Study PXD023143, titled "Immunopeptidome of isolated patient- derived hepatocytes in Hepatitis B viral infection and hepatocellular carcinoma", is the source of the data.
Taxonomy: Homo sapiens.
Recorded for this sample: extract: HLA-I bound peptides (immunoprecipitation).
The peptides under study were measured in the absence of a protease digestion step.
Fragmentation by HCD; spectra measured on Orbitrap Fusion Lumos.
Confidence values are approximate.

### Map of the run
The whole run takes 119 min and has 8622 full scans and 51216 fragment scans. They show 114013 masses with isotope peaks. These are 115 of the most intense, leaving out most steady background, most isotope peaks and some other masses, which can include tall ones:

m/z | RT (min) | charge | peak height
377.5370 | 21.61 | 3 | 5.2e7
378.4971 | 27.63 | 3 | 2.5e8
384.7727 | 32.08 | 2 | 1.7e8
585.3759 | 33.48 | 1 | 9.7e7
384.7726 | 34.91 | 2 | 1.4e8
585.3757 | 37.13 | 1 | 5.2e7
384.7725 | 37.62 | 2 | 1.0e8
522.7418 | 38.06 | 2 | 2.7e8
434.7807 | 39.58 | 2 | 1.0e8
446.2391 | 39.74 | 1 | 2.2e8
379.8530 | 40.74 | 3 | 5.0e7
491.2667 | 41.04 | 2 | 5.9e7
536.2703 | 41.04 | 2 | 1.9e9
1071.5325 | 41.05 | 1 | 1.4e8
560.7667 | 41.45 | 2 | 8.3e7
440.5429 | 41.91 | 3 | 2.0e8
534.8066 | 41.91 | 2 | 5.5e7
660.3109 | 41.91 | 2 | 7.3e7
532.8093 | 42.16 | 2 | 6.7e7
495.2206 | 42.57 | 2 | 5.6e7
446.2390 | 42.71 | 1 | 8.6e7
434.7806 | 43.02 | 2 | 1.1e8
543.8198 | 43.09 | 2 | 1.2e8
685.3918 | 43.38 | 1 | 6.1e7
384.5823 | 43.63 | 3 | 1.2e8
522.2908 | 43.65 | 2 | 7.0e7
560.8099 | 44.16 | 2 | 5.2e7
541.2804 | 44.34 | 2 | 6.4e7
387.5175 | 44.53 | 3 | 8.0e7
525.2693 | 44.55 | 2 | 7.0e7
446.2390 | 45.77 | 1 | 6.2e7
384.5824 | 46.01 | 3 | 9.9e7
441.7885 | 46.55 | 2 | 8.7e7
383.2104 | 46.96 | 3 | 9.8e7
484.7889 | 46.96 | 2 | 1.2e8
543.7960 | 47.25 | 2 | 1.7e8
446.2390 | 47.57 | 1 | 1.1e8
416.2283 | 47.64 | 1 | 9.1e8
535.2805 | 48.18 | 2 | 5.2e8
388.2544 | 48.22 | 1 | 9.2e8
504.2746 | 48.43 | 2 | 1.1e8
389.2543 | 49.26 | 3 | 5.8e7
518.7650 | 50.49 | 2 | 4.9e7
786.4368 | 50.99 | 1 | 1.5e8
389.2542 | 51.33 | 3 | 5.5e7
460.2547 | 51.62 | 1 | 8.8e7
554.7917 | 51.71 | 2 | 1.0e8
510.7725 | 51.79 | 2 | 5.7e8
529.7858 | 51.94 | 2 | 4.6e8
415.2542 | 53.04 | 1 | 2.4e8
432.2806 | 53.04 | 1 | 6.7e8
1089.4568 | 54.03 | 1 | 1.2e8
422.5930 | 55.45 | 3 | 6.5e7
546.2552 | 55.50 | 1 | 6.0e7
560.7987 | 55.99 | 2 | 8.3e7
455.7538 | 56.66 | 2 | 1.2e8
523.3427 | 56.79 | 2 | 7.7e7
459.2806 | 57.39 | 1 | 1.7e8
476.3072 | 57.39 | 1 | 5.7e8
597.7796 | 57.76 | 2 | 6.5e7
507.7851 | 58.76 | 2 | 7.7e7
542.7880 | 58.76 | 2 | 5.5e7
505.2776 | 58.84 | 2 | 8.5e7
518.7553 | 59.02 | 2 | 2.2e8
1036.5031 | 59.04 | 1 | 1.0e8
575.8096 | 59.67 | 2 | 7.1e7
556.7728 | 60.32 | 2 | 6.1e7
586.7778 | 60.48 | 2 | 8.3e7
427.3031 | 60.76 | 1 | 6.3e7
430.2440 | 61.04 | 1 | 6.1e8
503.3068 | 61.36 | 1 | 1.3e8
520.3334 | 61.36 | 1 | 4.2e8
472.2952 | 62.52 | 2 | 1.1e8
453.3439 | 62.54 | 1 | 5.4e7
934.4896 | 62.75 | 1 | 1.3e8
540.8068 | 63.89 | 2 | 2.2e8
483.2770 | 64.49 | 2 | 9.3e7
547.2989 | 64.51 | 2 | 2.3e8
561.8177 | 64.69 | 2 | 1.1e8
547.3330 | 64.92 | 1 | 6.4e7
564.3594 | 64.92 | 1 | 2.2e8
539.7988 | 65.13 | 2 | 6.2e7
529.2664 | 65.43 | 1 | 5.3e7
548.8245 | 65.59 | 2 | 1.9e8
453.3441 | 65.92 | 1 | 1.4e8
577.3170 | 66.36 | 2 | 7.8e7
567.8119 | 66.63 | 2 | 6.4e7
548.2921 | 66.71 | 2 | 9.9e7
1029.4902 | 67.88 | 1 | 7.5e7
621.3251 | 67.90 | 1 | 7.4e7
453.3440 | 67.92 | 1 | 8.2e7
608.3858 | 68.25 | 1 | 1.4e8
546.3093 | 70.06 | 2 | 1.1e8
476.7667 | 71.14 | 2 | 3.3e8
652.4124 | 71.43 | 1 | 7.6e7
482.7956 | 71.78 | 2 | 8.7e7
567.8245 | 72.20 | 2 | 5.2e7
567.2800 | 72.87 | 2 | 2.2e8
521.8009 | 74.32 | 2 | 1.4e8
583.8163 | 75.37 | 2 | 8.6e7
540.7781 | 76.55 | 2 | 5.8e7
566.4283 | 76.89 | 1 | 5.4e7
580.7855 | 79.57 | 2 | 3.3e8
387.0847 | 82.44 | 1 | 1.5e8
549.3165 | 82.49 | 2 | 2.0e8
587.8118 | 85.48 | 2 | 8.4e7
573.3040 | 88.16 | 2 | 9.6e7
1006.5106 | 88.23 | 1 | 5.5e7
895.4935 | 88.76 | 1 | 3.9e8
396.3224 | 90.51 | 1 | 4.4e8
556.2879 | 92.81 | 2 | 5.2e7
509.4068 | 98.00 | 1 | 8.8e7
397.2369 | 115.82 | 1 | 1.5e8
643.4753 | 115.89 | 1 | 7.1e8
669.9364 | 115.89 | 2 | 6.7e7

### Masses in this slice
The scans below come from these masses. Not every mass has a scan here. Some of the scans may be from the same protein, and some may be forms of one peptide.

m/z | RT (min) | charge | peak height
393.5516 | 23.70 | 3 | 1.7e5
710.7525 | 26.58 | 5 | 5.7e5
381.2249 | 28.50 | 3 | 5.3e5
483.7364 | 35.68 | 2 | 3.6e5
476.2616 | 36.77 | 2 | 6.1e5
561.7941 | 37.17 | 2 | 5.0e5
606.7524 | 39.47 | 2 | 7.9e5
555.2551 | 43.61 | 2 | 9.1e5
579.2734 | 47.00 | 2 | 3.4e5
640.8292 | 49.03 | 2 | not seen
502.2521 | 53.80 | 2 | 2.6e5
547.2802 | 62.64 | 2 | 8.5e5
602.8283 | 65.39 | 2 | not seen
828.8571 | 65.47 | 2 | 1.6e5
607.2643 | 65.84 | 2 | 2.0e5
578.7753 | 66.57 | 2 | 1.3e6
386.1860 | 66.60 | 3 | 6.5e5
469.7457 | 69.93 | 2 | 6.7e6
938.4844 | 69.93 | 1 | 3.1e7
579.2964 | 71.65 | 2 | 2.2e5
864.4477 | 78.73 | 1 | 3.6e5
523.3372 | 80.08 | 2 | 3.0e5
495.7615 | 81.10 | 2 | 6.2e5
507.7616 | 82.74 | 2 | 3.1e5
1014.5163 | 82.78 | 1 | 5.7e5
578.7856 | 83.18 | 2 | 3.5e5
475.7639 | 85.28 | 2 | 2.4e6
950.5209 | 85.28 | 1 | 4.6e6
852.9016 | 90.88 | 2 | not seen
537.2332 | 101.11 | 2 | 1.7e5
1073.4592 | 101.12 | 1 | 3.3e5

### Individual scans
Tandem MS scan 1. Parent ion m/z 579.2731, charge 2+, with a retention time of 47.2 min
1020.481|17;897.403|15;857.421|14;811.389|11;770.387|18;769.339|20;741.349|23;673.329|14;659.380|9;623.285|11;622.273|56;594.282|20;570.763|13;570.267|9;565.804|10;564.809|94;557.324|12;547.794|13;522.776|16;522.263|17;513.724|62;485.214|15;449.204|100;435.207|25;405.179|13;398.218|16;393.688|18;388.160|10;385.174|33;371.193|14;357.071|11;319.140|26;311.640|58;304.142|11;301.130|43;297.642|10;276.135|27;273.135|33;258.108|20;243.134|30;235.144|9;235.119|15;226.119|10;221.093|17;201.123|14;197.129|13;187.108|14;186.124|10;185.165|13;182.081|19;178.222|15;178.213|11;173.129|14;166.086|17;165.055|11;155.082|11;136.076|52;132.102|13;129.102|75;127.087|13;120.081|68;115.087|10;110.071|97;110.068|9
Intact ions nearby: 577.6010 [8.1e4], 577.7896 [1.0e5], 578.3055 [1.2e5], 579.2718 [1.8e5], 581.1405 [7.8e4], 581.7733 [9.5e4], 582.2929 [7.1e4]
Sequence: HYSPHFQEI
Chance of being right: 99%
Labelled peaks: {"y1": 132.102, "y5": 673.329, "y6": 770.387, "y7": 857.421, "y8": 1020.481, "b2": 301.130, "b3": 388.160, "b4": 485.214, "b5": 622.273, "b5 2+": 311.640, "b6": 769.339, "b6 2+": 385.174, "b7": 897.403, "b7 2+": 449.204, "b8 2+": 513.724, "y2-H2O": 243.134, "y3-H2O": 371.193, "a2": 273.135, "a5": 594.282, "a6": 741.349, "p-H2O 2+": 570.267, "p-NH3 2+": 570.763, "int. PH": 235.119, "int. QE": 258.108, "int. FQ": 276.135, "int. FQE": 405.179, "imm(H)": 110.071, "imm(F)": 120.081, "imm(Y)": 136.076}

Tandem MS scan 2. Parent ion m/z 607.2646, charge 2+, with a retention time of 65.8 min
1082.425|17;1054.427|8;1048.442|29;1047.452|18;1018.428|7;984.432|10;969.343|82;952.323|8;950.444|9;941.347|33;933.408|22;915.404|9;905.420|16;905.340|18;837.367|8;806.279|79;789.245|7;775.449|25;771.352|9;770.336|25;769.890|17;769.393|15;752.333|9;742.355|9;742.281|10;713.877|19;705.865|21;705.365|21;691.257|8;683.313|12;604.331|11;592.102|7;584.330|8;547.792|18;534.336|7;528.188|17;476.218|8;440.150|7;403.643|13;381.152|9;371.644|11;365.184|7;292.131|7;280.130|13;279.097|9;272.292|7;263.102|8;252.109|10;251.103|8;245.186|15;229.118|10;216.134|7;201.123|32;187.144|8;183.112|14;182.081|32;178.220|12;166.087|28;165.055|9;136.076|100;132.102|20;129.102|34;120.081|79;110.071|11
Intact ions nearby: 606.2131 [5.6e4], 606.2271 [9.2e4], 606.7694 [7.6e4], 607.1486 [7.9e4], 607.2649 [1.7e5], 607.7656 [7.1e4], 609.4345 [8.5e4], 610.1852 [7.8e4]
Sequence: NHEM[Oxidation]YDYLL
Chance of being right: 99%
Labelled peaks: {"y1": 132.102, "y2": 245.186, "b2": 252.109, "b3": 381.152, "b4": 528.188, "b5": 691.257, "b6": 806.279, "b6 2+": 403.643, "b7": 969.343, "b8": 1082.425, "b6-CH4SO": 742.281, "b6-NH3": 789.245, "b7-CH4SO": 905.340, "b7-NH3": 952.323, "b8-CH4SO": 1018.428, "a7": 941.347, "a8": 1054.427, "int. EM[Oxidation]Y": 440.150, "imm(H)": 110.071, "imm(Y)": 136.076}

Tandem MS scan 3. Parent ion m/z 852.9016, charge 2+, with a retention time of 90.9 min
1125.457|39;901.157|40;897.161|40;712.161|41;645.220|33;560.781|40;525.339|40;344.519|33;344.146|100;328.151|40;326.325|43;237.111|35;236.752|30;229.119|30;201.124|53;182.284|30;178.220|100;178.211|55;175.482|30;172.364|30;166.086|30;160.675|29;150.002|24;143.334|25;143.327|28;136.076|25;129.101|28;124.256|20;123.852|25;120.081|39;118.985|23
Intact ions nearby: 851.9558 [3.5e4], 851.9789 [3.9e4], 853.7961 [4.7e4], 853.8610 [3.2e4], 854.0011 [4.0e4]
Sequence: no peptide assigned

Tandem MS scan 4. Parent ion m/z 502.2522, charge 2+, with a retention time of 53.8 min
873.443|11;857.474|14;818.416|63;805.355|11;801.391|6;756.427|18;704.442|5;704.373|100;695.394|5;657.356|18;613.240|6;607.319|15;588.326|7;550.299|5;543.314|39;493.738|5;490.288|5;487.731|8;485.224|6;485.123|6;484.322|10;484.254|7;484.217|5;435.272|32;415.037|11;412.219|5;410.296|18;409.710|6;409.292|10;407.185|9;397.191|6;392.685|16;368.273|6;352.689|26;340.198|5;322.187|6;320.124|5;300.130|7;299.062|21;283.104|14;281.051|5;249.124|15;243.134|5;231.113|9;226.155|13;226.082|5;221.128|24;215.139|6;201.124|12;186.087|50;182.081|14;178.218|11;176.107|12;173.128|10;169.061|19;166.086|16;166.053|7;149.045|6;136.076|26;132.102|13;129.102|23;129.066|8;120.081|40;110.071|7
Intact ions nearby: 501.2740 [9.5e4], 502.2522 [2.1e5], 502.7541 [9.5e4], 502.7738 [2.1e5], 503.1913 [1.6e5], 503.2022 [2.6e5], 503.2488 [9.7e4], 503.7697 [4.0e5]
Sequence: GQNPGDLRF
Chance of being right: 99%
Labelled peaks: {"y1": 166.086, "y2": 322.187, "y3": 435.272, "y4": 550.299, "y5": 607.319, "y6": 704.373, "y6 2+": 352.689, "y7": 818.416, "y7 2+": 409.710, "b2": 186.087, "b3": 300.130, "y7-NH3": 801.391, "b2-NH3": 169.061, "b3-NH3": 283.104, "p-NH3 2+": 493.738, "imm(F)": 120.081}

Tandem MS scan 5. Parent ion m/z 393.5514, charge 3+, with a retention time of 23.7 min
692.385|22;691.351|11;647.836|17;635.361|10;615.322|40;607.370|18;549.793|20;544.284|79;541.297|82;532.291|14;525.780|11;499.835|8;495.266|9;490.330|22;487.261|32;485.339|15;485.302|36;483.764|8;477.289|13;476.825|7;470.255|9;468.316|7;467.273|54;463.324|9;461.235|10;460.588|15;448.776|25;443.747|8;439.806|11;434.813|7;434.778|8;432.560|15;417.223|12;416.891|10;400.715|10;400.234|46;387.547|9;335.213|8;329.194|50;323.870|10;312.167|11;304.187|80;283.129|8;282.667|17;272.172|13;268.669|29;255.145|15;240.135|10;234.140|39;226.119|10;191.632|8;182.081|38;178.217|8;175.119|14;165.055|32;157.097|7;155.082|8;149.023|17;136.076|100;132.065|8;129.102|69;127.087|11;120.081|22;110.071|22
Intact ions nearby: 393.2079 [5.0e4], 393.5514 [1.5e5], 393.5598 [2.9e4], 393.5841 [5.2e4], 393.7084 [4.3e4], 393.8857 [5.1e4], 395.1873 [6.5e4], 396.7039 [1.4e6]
Sequence: KACIAGLM[Oxidation]RSI
Chance of being right: 30%
Close rivals: QRTTGALHTPP - 5%
The fragments do not clearly separate these candidates.
Labelled peaks (top candidate): {"y5": 635.361, "y6": 692.385, "y10 2+": 525.780, "b7 2+": 329.194, "b5-NH3": 470.255, "p-H2O 3+": 387.547}

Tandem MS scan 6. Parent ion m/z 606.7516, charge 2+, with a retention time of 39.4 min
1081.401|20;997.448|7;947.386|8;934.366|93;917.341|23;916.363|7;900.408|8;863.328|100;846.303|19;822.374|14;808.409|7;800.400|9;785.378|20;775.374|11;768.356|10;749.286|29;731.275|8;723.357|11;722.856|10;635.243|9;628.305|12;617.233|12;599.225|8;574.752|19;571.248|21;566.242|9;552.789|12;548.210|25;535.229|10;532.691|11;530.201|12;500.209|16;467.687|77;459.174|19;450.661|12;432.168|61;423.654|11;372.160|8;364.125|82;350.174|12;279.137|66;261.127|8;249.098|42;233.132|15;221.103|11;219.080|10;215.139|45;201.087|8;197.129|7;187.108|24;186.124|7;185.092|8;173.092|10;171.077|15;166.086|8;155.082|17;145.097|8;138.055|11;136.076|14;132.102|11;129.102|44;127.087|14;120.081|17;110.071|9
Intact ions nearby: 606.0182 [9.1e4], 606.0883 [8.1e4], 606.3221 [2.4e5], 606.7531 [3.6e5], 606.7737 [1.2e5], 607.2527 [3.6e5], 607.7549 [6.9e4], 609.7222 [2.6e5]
Sequence: [Gln->pyro-Glu]-QHDPSSNNAM[Oxidation]L
Chance of being right: 99%
Labelled peaks: {"y1": 132.102, "y2": 279.137, "y3": 350.174, "b2": 249.098, "b3": 364.125, "b5": 548.210, "b6": 635.243, "b7": 749.286, "b8": 863.328, "b8 2+": 432.168, "b9": 934.366, "b9 2+": 467.687, "b10": 1081.401, "y2-CH4SO": 215.139, "y2-H2O": 261.127, "y8-CH4SO": 785.378, "y9-CH4SO": 900.408, "y9-NH3": 947.386, "b5-H2O": 530.201, "b6-H2O": 617.233, "b7-H2O": 731.275, "b8-NH3": 846.303, "b8-NH3 2+": 423.654, "b9-H2O": 916.363, "b9-NH3": 917.341, "b9-NH3 2+": 459.174, "b10-NH3 2+": 532.691, "a2": 221.103, "p-CH4SO 2+": 574.752, "int. PS": 185.092, "int. AM[Oxidation]": 219.080, "int. PSSNN": 500.209, "int. PSSNNA": 571.248, "imm(H)": 110.071}

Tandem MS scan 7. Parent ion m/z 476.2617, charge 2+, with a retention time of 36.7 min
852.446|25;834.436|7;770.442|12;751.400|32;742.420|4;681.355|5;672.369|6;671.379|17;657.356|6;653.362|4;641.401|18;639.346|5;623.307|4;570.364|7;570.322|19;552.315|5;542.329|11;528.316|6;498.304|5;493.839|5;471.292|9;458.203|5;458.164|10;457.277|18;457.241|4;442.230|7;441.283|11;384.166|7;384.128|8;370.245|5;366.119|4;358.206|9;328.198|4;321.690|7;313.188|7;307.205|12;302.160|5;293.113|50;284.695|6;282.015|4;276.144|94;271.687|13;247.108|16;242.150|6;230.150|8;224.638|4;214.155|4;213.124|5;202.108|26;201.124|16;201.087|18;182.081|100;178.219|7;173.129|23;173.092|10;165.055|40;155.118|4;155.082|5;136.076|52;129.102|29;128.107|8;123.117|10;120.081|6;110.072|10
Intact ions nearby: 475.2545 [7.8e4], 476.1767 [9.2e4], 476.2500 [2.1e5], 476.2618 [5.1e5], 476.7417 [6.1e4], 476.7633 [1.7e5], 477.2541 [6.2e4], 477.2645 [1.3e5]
Sequence: VTKQIAEY
Chance of being right: 99%
Labelled peaks: {"y1": 182.081, "y5": 623.307, "y6": 751.400, "y7": 852.446, "b2": 201.124, "b4": 457.277, "b5": 570.364, "b6": 641.401, "b7": 770.442, "y2-H2O": 293.113, "y7-H2O": 834.436, "a2": 173.129, "int. QIA": 313.188, "int. TKQ": 358.206, "int. KQI": 370.245, "int. KQIA": 441.283, "int. QIAE": 442.230, "int. TKQI": 471.292, "imm(Y)": 136.076}

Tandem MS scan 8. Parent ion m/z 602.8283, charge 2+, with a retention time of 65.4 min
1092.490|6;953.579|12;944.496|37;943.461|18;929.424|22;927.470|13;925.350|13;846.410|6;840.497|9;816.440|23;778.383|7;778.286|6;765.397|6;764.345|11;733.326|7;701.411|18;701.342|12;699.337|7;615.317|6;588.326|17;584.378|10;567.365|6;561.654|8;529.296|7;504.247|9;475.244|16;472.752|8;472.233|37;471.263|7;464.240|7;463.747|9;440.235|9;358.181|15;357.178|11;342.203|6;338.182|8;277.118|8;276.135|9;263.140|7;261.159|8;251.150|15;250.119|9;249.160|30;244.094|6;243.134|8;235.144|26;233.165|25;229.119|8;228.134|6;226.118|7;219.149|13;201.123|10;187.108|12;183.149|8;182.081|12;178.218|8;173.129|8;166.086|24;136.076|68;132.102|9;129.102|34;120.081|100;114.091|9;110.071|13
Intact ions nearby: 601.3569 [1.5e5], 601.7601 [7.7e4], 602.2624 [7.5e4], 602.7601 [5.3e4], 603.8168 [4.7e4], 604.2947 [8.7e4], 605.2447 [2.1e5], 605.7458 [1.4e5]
Sequence: FLQDLIHRY
Chance of being right: 99%
Labelled peaks: {"y1": 182.081, "y2": 338.182, "y3": 475.244, "y4": 588.326, "y5": 701.411, "y6": 816.440, "y7": 944.496, "y7 2+": 472.752, "y8 2+": 529.296, "b2": 261.159, "b4": 504.247, "y7-NH3": 927.470, "y7-H2O 2+": 463.747, "y7-NH3 2+": 464.240, "a2": 233.165, "int. DL-CO": 201.123, "int. DL": 229.119, "int. QD": 244.094, "int. IH": 251.150, "int. DLI": 342.203, "int. LQD": 357.178, "imm(H)": 110.071, "imm(F)": 120.081, "imm(Y)": 136.076}

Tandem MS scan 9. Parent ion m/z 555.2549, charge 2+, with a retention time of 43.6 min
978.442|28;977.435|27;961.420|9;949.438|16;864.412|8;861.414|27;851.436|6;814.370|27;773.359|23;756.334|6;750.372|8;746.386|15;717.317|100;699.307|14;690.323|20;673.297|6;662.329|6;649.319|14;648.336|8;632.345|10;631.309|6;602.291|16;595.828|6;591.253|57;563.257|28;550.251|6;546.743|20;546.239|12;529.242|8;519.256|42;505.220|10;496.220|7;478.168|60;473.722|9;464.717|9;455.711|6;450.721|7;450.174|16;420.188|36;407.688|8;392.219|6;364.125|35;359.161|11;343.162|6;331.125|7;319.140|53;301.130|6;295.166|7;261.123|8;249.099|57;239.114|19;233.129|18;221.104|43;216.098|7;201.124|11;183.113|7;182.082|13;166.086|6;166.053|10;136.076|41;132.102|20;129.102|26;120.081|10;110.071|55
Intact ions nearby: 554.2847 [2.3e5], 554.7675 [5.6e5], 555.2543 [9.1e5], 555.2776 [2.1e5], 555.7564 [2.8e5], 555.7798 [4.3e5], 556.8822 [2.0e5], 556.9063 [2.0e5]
Sequence: [Gln->pyro-Glu]-QHDNIVTHY
Chance of being right: 99%
Labelled peaks: {"y1": 182.082, "y2": 319.140, "y3": 420.188, "y4": 519.256, "y5": 632.345, "y6": 746.386, "y7": 861.414, "b2": 249.099, "b3": 364.125, "b4": 478.168, "b5": 591.253, "b6": 690.323, "b8 2+": 464.717, "y2-H2O": 301.130, "b6-NH3": 673.297, "b7-H2O": 773.359, "b8-H2O 2+": 455.711, "a2": 221.104, "a4": 450.174, "a5": 563.257, "a6": 662.329, "p-NH3 2+": 546.743, "int. VT-H2O": 183.113, "int. VT": 201.124, "int. TH": 239.114, "int. DNI": 343.162, "imm(H)": 110.071, "imm(Y)": 136.076}

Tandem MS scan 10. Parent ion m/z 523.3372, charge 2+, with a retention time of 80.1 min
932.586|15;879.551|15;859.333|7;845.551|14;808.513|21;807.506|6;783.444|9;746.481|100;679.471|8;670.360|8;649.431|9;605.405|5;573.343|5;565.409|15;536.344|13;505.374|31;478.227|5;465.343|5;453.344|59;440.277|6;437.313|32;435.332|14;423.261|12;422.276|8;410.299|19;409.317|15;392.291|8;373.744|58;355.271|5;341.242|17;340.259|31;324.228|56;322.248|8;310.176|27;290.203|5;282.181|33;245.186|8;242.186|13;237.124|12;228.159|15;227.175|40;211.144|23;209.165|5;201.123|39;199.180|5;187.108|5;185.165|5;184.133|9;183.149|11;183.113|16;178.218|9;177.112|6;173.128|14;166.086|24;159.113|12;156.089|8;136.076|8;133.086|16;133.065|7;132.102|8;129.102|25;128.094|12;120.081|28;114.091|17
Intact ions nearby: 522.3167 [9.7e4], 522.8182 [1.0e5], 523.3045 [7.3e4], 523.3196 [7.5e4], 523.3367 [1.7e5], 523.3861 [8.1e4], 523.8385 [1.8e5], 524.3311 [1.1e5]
Sequence: LSVPIIIKY
Chance of being right: 99%
Labelled peaks: {"y2": 310.176, "y3": 423.261, "y4": 536.344, "y5": 649.431, "y6": 746.481, "y6 2+": 373.744, "y7": 845.551, "y8": 932.586, "b2": 201.123, "b2-H2O": 183.113, "b3-H2O": 282.181, "b6-H2O": 605.405, "a2": 173.128, "int. PII": 324.228, "int. III": 340.259, "int. IIK": 355.271, "int. PIII": 437.313, "int. PIIIK": 565.409, "imm(Y)": 136.076}

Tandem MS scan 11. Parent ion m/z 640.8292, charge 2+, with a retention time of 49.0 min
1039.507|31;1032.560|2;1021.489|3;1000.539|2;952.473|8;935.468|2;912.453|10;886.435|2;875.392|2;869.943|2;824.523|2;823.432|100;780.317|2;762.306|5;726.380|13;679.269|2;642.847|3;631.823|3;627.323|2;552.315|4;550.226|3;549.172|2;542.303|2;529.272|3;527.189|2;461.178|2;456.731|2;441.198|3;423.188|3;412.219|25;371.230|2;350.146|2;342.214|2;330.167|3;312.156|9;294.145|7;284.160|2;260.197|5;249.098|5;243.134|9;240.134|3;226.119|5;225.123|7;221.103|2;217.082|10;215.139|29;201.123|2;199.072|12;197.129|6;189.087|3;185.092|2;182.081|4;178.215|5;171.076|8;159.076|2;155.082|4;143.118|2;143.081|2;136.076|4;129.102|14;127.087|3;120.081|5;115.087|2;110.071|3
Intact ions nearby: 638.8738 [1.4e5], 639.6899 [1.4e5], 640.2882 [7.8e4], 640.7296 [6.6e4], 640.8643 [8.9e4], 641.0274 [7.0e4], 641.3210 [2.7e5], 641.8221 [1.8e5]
Sequence: [Gln->pyro-Glu]-QHTEAETIQKL
Chance of being right: 90%
Labelled peaks: {"y2": 260.197, "y9": 1032.560, "b2": 249.098, "b3": 350.146, "b5": 550.226, "b6": 679.269, "b7": 780.317, "y3-NH3": 371.230, "b4-H2O": 461.178, "b7-H2O": 762.306, "b8-H2O": 875.392, "a2": 221.103, "p-H2O 2+": 631.823, "imm(H)": 110.071}
Likely also present: ELSEPSSTRIY (2+, m/z 641.32): y1 182.081, b2 243.134, b3 330.167, y4 552.315, y6 726.380, y7 823.432, y8 952.473, y9 1039.507

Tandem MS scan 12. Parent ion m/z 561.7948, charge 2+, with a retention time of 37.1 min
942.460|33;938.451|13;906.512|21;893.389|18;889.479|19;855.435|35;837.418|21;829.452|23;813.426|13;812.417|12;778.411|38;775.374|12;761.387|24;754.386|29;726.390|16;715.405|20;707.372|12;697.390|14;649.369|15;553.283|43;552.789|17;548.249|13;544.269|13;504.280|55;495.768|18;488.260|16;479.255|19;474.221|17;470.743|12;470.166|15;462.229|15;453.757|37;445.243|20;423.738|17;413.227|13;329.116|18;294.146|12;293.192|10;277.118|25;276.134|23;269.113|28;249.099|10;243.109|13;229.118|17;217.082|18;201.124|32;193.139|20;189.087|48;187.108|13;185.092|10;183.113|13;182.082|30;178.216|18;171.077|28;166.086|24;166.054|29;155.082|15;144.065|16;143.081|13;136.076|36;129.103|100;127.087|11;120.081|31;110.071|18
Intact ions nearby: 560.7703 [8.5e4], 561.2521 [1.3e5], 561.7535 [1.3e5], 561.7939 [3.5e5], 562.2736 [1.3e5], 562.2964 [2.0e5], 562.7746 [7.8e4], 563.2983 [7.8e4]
Sequence: DTKEKINQF
Chance of being right: 99%
Labelled peaks: {"y1": 166.086, "y2": 294.146, "y5": 649.369, "y6": 778.411, "y7": 906.512, "y7 2+": 453.757, "y8 2+": 504.280, "b2": 217.082, "b4": 474.221, "b6": 715.405, "b7": 829.452, "b8 2+": 479.255, "y2-H2O": 276.134, "y2-NH3": 277.118, "y6-NH3": 761.387, "y7-NH3": 889.479, "y7-NH3 2+": 445.243, "y8-NH3 2+": 495.768, "b6-H2O": 697.390, "b7-NH3": 812.417, "b8-NH3 2+": 470.743, "a2": 189.087, "p-H2O 2+": 552.789, "p-NH3 2+": 553.283, "int. NQ": 243.109, "imm(F)": 120.081}

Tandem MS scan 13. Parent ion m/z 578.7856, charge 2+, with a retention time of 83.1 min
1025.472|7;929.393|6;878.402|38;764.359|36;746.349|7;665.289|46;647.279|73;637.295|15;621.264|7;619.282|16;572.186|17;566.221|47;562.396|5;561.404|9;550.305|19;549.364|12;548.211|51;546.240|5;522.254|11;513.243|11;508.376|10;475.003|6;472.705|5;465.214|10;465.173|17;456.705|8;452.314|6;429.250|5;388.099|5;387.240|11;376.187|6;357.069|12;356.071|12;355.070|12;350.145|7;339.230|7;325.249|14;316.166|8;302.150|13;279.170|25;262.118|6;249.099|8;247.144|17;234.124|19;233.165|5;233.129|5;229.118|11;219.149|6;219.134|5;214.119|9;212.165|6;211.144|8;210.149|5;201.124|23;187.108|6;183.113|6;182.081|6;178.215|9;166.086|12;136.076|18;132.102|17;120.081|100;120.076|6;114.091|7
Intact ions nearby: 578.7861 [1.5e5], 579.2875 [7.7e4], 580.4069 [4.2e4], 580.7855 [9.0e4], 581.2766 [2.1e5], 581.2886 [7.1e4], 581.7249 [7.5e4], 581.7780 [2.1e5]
Sequence: [Gln->pyro-Glu]-QHTDTVVNFL
Chance of being right: 99%
Labelled peaks: {"y1": 132.102, "y2": 279.170, "b2": 249.099, "b3": 350.145, "b4": 465.173, "b5": 566.221, "b6": 665.289, "b7": 764.359, "b8": 878.402, "b9": 1025.472, "b9 2+": 513.243, "y1-H2O": 114.091, "y3-NH3": 376.187, "b5-H2O": 548.211, "b6-H2O": 647.279, "b7-H2O": 746.349, "a6": 637.295, "int. TV-H2O": 183.113, "int. TV": 201.124, "int. VN": 214.119, "int. NF-CO": 234.124, "int. NF": 262.118, "imm(F)": 120.081}

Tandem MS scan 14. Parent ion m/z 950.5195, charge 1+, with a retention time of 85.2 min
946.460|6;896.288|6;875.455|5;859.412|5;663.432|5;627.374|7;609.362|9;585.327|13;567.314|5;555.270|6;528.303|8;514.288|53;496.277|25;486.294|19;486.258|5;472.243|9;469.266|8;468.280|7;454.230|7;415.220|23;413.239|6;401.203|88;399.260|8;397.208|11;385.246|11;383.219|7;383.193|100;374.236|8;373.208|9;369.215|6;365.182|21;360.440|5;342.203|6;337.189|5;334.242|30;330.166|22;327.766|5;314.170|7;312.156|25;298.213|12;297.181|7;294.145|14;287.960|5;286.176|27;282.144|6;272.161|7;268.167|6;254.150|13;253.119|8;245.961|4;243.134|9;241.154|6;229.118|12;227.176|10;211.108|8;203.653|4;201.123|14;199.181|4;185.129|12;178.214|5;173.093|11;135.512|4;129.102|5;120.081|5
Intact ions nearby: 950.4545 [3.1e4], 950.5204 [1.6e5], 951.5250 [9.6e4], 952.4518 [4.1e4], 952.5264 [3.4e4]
Sequence: EVTAIIASF
Chance of being right: 99%
Labelled peaks: {"y2": 253.119, "b2": 229.118, "b3": 330.166, "b4": 401.203, "b5": 514.288, "b6": 627.374, "b4-H2O": 383.193, "b5-H2O": 496.277, "b6-H2O": 609.362, "a2": 201.123, "a4": 373.208, "a5": 486.294, "int. TA": 173.093, "int. AI": 185.129, "int. II-CO": 199.181, "int. II": 227.176, "int. VTA-H2O": 254.150, "int. TAI-H2O": 268.167, "int. VTA": 272.161, "int. TAI": 286.176, "int. AII": 298.213, "int. VTAI": 385.246, "int. TAII": 399.260, "imm(F)": 120.081}

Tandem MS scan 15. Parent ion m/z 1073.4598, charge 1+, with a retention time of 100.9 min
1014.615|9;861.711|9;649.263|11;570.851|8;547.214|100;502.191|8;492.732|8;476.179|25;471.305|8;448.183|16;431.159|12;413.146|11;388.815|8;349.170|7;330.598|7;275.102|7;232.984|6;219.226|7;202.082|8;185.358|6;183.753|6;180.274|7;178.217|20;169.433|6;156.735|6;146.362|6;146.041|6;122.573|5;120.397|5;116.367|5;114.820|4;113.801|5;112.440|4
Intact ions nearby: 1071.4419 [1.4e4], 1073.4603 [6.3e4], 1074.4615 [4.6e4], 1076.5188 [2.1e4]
Sequence: [Gln->pyro-Glu]-QYSNAFDVF
Chance of being right: 90%
Labelled peaks: {"b2": 275.102, "b4": 476.179, "b5": 547.214, "a4": 448.183}

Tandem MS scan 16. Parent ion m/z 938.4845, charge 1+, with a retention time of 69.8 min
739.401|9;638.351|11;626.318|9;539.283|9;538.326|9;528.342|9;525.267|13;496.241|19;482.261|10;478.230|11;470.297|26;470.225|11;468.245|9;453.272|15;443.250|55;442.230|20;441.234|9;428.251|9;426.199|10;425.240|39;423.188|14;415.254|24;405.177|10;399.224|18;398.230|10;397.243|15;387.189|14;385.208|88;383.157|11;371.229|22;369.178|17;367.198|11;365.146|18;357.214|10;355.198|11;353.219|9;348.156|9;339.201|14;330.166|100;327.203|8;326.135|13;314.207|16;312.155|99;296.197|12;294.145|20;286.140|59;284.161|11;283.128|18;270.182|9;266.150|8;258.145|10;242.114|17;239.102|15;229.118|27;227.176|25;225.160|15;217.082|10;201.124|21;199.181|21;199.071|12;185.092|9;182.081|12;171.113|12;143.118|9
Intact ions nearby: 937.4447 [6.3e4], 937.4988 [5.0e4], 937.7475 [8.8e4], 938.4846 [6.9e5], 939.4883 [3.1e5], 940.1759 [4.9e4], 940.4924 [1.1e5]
Sequence: ESILIGSGY
Chance of being right: 99%
Labelled peaks: {"y1": 182.081, "y2": 239.102, "y3": 326.135, "y4": 383.157, "y5": 496.241, "b2": 217.082, "b3": 330.166, "b4": 443.250, "y4-H2O": 365.146, "y5-H2O": 478.230, "b4-H2O": 425.240, "b5-H2O": 538.326, "b8-H2O": 739.401, "a4": 415.254, "int. IGS": 258.145, "int. SIL-H2O": 296.197, "int. SIL": 314.207, "int. LIGS": 371.229}

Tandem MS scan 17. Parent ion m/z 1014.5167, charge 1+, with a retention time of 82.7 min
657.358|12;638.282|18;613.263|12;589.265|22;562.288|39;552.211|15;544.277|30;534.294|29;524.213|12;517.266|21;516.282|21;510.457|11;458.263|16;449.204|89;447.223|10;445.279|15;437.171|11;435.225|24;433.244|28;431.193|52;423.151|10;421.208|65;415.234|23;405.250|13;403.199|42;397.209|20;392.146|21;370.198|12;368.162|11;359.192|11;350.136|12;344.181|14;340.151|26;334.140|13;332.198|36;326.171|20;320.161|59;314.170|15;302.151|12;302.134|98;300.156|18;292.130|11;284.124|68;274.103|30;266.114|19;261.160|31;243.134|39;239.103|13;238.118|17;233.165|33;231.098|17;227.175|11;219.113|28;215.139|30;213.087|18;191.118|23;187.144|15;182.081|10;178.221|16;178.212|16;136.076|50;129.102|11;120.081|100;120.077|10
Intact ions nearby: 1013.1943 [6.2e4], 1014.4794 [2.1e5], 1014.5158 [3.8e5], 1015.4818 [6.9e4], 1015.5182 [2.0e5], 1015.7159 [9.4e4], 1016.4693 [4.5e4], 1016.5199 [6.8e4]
Sequence: ETAFILTGY
Chance of being right: 99%
Labelled peaks: {"y1": 182.081, "y2": 239.103, "y3": 340.151, "b2": 231.098, "b3": 302.134, "b4": 449.204, "b5": 562.288, "y4-H2O": 435.225, "b4-H2O": 431.193, "b5-H2O": 544.277, "b6-H2O": 657.358, "a4": 421.208, "a5": 534.294, "int. TAF-H2O": 302.151, "int. TAF": 320.161, "int. AFI": 332.198, "int. TAFI": 433.244, "int. AFIL": 445.279, "imm(F)": 120.081, "imm(Y)": 136.076}

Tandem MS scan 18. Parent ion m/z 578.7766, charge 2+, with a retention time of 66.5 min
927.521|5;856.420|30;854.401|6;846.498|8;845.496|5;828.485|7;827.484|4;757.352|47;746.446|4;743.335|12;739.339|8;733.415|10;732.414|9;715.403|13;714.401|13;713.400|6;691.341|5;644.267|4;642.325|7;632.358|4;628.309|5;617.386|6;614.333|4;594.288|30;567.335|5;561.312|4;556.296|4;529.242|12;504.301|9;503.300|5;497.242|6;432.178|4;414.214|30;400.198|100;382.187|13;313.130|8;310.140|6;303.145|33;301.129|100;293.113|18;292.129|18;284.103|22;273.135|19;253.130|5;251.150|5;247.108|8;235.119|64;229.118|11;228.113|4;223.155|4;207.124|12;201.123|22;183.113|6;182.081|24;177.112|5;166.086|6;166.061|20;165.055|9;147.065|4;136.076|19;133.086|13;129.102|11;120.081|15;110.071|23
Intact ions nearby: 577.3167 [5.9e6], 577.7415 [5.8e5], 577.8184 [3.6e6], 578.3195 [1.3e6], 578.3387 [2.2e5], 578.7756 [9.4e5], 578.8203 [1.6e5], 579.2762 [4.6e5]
Sequence: YHIDLDPHF
Chance of being right: 99%
Labelled peaks: {"y1": 166.086, "y2": 303.145, "y3": 400.198, "y5": 628.309, "y6": 743.335, "y7": 856.420, "y8 2+": 497.242, "b2": 301.129, "b3": 414.214, "b4": 529.242, "b5": 642.325, "b6": 757.352, "b7": 854.401, "y3-H2O": 382.187, "b6-H2O": 739.339, "a2": 273.135, "a5": 614.333, "int. ID-CO": 201.123, "int. PH-CO": 207.124, "int. HI-CO": 223.155, "int. ID": 229.118, "int. PH": 235.119, "int. HI": 251.150, "imm(H)": 110.071, "imm(F)": 120.081, "imm(Y)": 136.076}

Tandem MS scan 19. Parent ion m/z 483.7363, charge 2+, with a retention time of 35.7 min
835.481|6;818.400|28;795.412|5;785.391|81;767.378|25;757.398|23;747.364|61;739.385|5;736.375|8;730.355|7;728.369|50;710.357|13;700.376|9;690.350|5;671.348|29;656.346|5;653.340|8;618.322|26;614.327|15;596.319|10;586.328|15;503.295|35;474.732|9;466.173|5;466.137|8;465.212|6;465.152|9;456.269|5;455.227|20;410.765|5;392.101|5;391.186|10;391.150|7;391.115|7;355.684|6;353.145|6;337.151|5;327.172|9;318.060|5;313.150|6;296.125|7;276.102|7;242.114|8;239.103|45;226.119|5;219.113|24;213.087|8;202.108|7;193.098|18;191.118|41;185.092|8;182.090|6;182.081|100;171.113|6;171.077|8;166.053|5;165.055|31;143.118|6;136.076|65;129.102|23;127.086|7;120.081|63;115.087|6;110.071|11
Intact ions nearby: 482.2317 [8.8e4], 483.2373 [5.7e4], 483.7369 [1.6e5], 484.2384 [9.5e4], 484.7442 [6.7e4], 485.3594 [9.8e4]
Sequence: NGLSKGGGGGY
Chance of being right: 90%
Labelled peaks: {"y1": 182.081, "y2": 239.103, "y3": 296.125, "y4": 353.145, "b7": 614.327, "b8": 671.348, "b9": 728.369, "b10": 785.391, "b7-H2O": 596.319, "b8-H2O": 653.340, "b8-H2O 2+": 327.172, "b9-H2O": 710.357, "b9-H2O 2+": 355.684, "b10-H2O": 767.378, "a7": 586.328, "a9": 700.376, "a10": 757.398, "p-H2O 2+": 474.732, "int. GL-CO": 143.118, "int. GL": 171.113, "imm(Y)": 136.076}
Likely also present: FAEDGARTV (2+, m/z 483.24): b2 219.113, y5 503.295, y6 618.322, y7 747.364, y8 818.400

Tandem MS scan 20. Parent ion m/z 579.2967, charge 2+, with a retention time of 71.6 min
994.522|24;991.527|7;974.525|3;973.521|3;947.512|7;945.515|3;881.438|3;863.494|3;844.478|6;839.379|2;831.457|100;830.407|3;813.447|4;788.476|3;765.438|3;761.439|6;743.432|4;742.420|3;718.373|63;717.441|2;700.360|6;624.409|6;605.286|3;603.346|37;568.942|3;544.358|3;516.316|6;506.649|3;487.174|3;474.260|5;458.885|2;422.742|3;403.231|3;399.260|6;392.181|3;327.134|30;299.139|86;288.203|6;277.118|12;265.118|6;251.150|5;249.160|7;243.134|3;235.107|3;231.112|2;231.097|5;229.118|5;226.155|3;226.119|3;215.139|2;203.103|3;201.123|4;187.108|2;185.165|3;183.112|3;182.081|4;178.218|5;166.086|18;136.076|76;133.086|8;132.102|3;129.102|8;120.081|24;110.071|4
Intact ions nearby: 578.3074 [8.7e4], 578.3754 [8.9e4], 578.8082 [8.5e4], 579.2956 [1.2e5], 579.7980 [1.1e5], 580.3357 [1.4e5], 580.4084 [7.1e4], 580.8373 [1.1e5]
Sequence: YYLDSLDRI
Chance of being right: 99%
Labelled peaks: {"y1": 132.102, "y2": 288.203, "y3": 403.231, "y4": 516.316, "y5": 603.346, "y6": 718.373, "y7": 831.457, "y8": 994.522, "b2": 327.134, "y6-H2O": 700.360, "y7-H2O": 813.447, "a2": 299.139, "int. SL-H2O": 183.112, "int. SL": 201.123, "int. LD": 229.118, "int. YLD": 392.181, "imm(Y)": 136.076}

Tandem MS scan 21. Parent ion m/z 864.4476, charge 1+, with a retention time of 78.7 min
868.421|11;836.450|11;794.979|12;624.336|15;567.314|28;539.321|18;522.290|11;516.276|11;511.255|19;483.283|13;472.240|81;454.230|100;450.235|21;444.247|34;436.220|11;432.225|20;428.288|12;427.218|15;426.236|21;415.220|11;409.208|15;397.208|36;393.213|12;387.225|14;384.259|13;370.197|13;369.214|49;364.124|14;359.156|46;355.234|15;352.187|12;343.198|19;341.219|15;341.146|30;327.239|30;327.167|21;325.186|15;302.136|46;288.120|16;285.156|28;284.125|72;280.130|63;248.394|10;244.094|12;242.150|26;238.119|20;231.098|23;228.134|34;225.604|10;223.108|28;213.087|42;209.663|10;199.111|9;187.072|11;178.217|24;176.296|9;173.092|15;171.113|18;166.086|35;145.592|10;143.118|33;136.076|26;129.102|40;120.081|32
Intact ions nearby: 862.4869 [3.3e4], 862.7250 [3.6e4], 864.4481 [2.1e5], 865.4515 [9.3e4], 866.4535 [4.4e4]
Sequence: ETALGIGGF
Chance of being right: 99%
Labelled peaks: {"y1": 166.086, "y2": 223.108, "y3": 280.130, "y4": 393.213, "y5": 450.235, "b2": 231.098, "b3": 302.136, "b4": 415.220, "b5": 472.240, "b4-H2O": 397.208, "b5-H2O": 454.230, "b6-H2O": 567.314, "b7-H2O": 624.336, "a4": 387.225, "a5": 444.247, "int. GIG": 228.134, "int. ALG": 242.150, "int. GIGG": 285.156, "int. LGIG": 341.219, "int. TALG": 343.198, "int. ALGI": 355.234, "imm(F)": 120.081}

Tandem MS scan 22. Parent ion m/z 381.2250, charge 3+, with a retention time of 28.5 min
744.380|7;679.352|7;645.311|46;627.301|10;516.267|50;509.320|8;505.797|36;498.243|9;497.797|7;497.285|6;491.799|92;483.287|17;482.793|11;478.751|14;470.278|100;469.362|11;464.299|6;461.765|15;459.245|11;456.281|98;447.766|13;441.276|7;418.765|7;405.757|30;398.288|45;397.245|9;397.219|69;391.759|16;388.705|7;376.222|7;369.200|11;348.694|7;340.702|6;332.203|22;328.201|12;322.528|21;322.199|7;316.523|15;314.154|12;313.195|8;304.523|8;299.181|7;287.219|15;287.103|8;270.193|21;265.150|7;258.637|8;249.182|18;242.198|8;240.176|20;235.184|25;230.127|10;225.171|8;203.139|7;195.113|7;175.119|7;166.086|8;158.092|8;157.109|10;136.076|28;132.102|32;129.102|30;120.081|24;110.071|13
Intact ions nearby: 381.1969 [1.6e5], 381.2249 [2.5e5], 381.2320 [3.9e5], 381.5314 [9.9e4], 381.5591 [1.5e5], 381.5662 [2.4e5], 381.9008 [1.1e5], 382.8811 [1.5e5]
Sequence: RLKVEGHRF
Chance of being right: 99%
Labelled peaks: {"y1": 166.086, "y3": 459.245, "y3 2+": 230.127, "y4": 516.267, "y4 2+": 258.637, "y5": 645.311, "y6": 744.380, "b2": 270.193, "b3": 398.288, "b4 2+": 249.182, "y5-H2O": 627.301, "y5-H2O 2+": 314.154, "b4-H2O 2+": 240.176, "a2": 242.198, "imm(H)": 110.071, "imm(F)": 120.081}

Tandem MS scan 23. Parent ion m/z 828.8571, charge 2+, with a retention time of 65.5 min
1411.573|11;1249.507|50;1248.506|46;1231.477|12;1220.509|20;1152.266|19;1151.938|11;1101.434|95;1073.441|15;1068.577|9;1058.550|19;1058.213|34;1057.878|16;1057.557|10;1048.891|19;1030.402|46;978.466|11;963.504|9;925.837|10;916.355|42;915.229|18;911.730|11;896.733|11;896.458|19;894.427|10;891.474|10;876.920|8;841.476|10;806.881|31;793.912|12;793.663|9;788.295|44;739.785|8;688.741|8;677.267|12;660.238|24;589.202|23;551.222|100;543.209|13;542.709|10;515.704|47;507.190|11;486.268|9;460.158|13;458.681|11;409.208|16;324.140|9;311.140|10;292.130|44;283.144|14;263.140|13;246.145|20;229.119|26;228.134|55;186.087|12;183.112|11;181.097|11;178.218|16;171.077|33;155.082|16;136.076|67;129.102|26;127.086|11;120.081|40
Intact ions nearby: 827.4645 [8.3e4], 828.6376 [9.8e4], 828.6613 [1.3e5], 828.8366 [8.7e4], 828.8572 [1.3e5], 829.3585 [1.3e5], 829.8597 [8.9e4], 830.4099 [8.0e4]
Sequence: unassigned

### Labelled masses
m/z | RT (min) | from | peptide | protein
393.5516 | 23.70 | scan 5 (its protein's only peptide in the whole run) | KACIAGLM[Oxidation]RSI (only a guess) | TAF11L2, if the peptide is right (rests on one peptide)
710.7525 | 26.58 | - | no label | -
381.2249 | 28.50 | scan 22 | RLKVEGHRF | ACY1
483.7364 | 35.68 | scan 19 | NGLSKGGGGGY | HNRNPA0
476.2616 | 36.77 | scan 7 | VTKQIAEY | IFT74
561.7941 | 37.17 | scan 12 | DTKEKINQF | IFT74
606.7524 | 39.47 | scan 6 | [Gln->pyro-Glu]-QHDPSSNNAM[Oxidation]L | TRRAP
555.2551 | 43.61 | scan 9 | [Gln->pyro-Glu]-QHDNIVTHY | USO1
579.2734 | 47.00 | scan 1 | HYSPHFQEI | DBH
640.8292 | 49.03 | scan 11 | [Gln->pyro-Glu]-QHTEAETIQKL | USO1
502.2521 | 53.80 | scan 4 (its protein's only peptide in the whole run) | GQNPGDLRF | SH3RF2 (rests on one peptide)
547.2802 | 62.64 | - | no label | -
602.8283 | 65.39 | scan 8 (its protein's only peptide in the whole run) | FLQDLIHRY | SLC39A14 (rests on one peptide)
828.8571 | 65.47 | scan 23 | no label | -
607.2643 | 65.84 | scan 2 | NHEM[Oxidation]YDYLL | MERTK
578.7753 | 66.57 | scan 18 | YHIDLDPHF | CSNK2A2
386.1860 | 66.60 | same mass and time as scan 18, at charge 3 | YHIDLDPHF | CSNK2A2
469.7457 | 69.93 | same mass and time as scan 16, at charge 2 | ESILIGSGY | TRRAP
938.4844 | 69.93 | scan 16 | ESILIGSGY | TRRAP
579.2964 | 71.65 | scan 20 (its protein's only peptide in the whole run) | YYLDSLDRI | GNAO1 (rests on one peptide)
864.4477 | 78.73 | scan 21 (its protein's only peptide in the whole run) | ETALGIGGF | PDIA6 (rests on one peptide)
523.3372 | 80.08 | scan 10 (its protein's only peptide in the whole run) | LSVPIIIKY | CHRNB1 (rests on one peptide)
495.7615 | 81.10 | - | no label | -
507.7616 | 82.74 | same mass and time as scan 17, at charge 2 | ETAFILTGY | DBH
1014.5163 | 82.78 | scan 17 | ETAFILTGY | DBH
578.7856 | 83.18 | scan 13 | [Gln->pyro-Glu]-QHTDTVVNFL | TRRAP
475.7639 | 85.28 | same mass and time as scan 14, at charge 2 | EVTAIIASF | MERTK
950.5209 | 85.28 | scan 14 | EVTAIIASF | MERTK
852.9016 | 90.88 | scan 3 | no label | -
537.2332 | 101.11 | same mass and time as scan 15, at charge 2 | [Gln->pyro-Glu]-QYSNAFDVF | TOB1
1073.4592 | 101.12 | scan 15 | [Gln->pyro-Glu]-QYSNAFDVF | TOB1

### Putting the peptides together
- Scans 1 and 17: 2 peptides of Dopamine beta-hydroxylase (DBH, P09172). These scans cover residues 381-389 and 439-447 of its 617 residues.
- Scans 2 and 14: 2 peptides of Tyrosine-protein kinase Mer (MERTK, Q12866). These scans cover residues 152-160 and 806-814 of its 999 residues.
- Scans 6, 13 and 16: 3 peptides of Transformation/transcription domain-associated protein (TRRAP, Q9Y4A5). These scans cover residues 357-365, 2092-2101 and 3022-3032 of its 3859 residues.
- Scans 7 and 12: 2 peptides of Intraflagellar transport protein 74 homolog (IFT74, Q96LB3). These scans cover residues 328-336 and 579-586 of its 600 residues.
- Scans 9 and 11: 2 peptides of General vesicular transport factor p115 (USO1, O60763). These scans cover residues 16-26 and 647-655 of its 962 residues.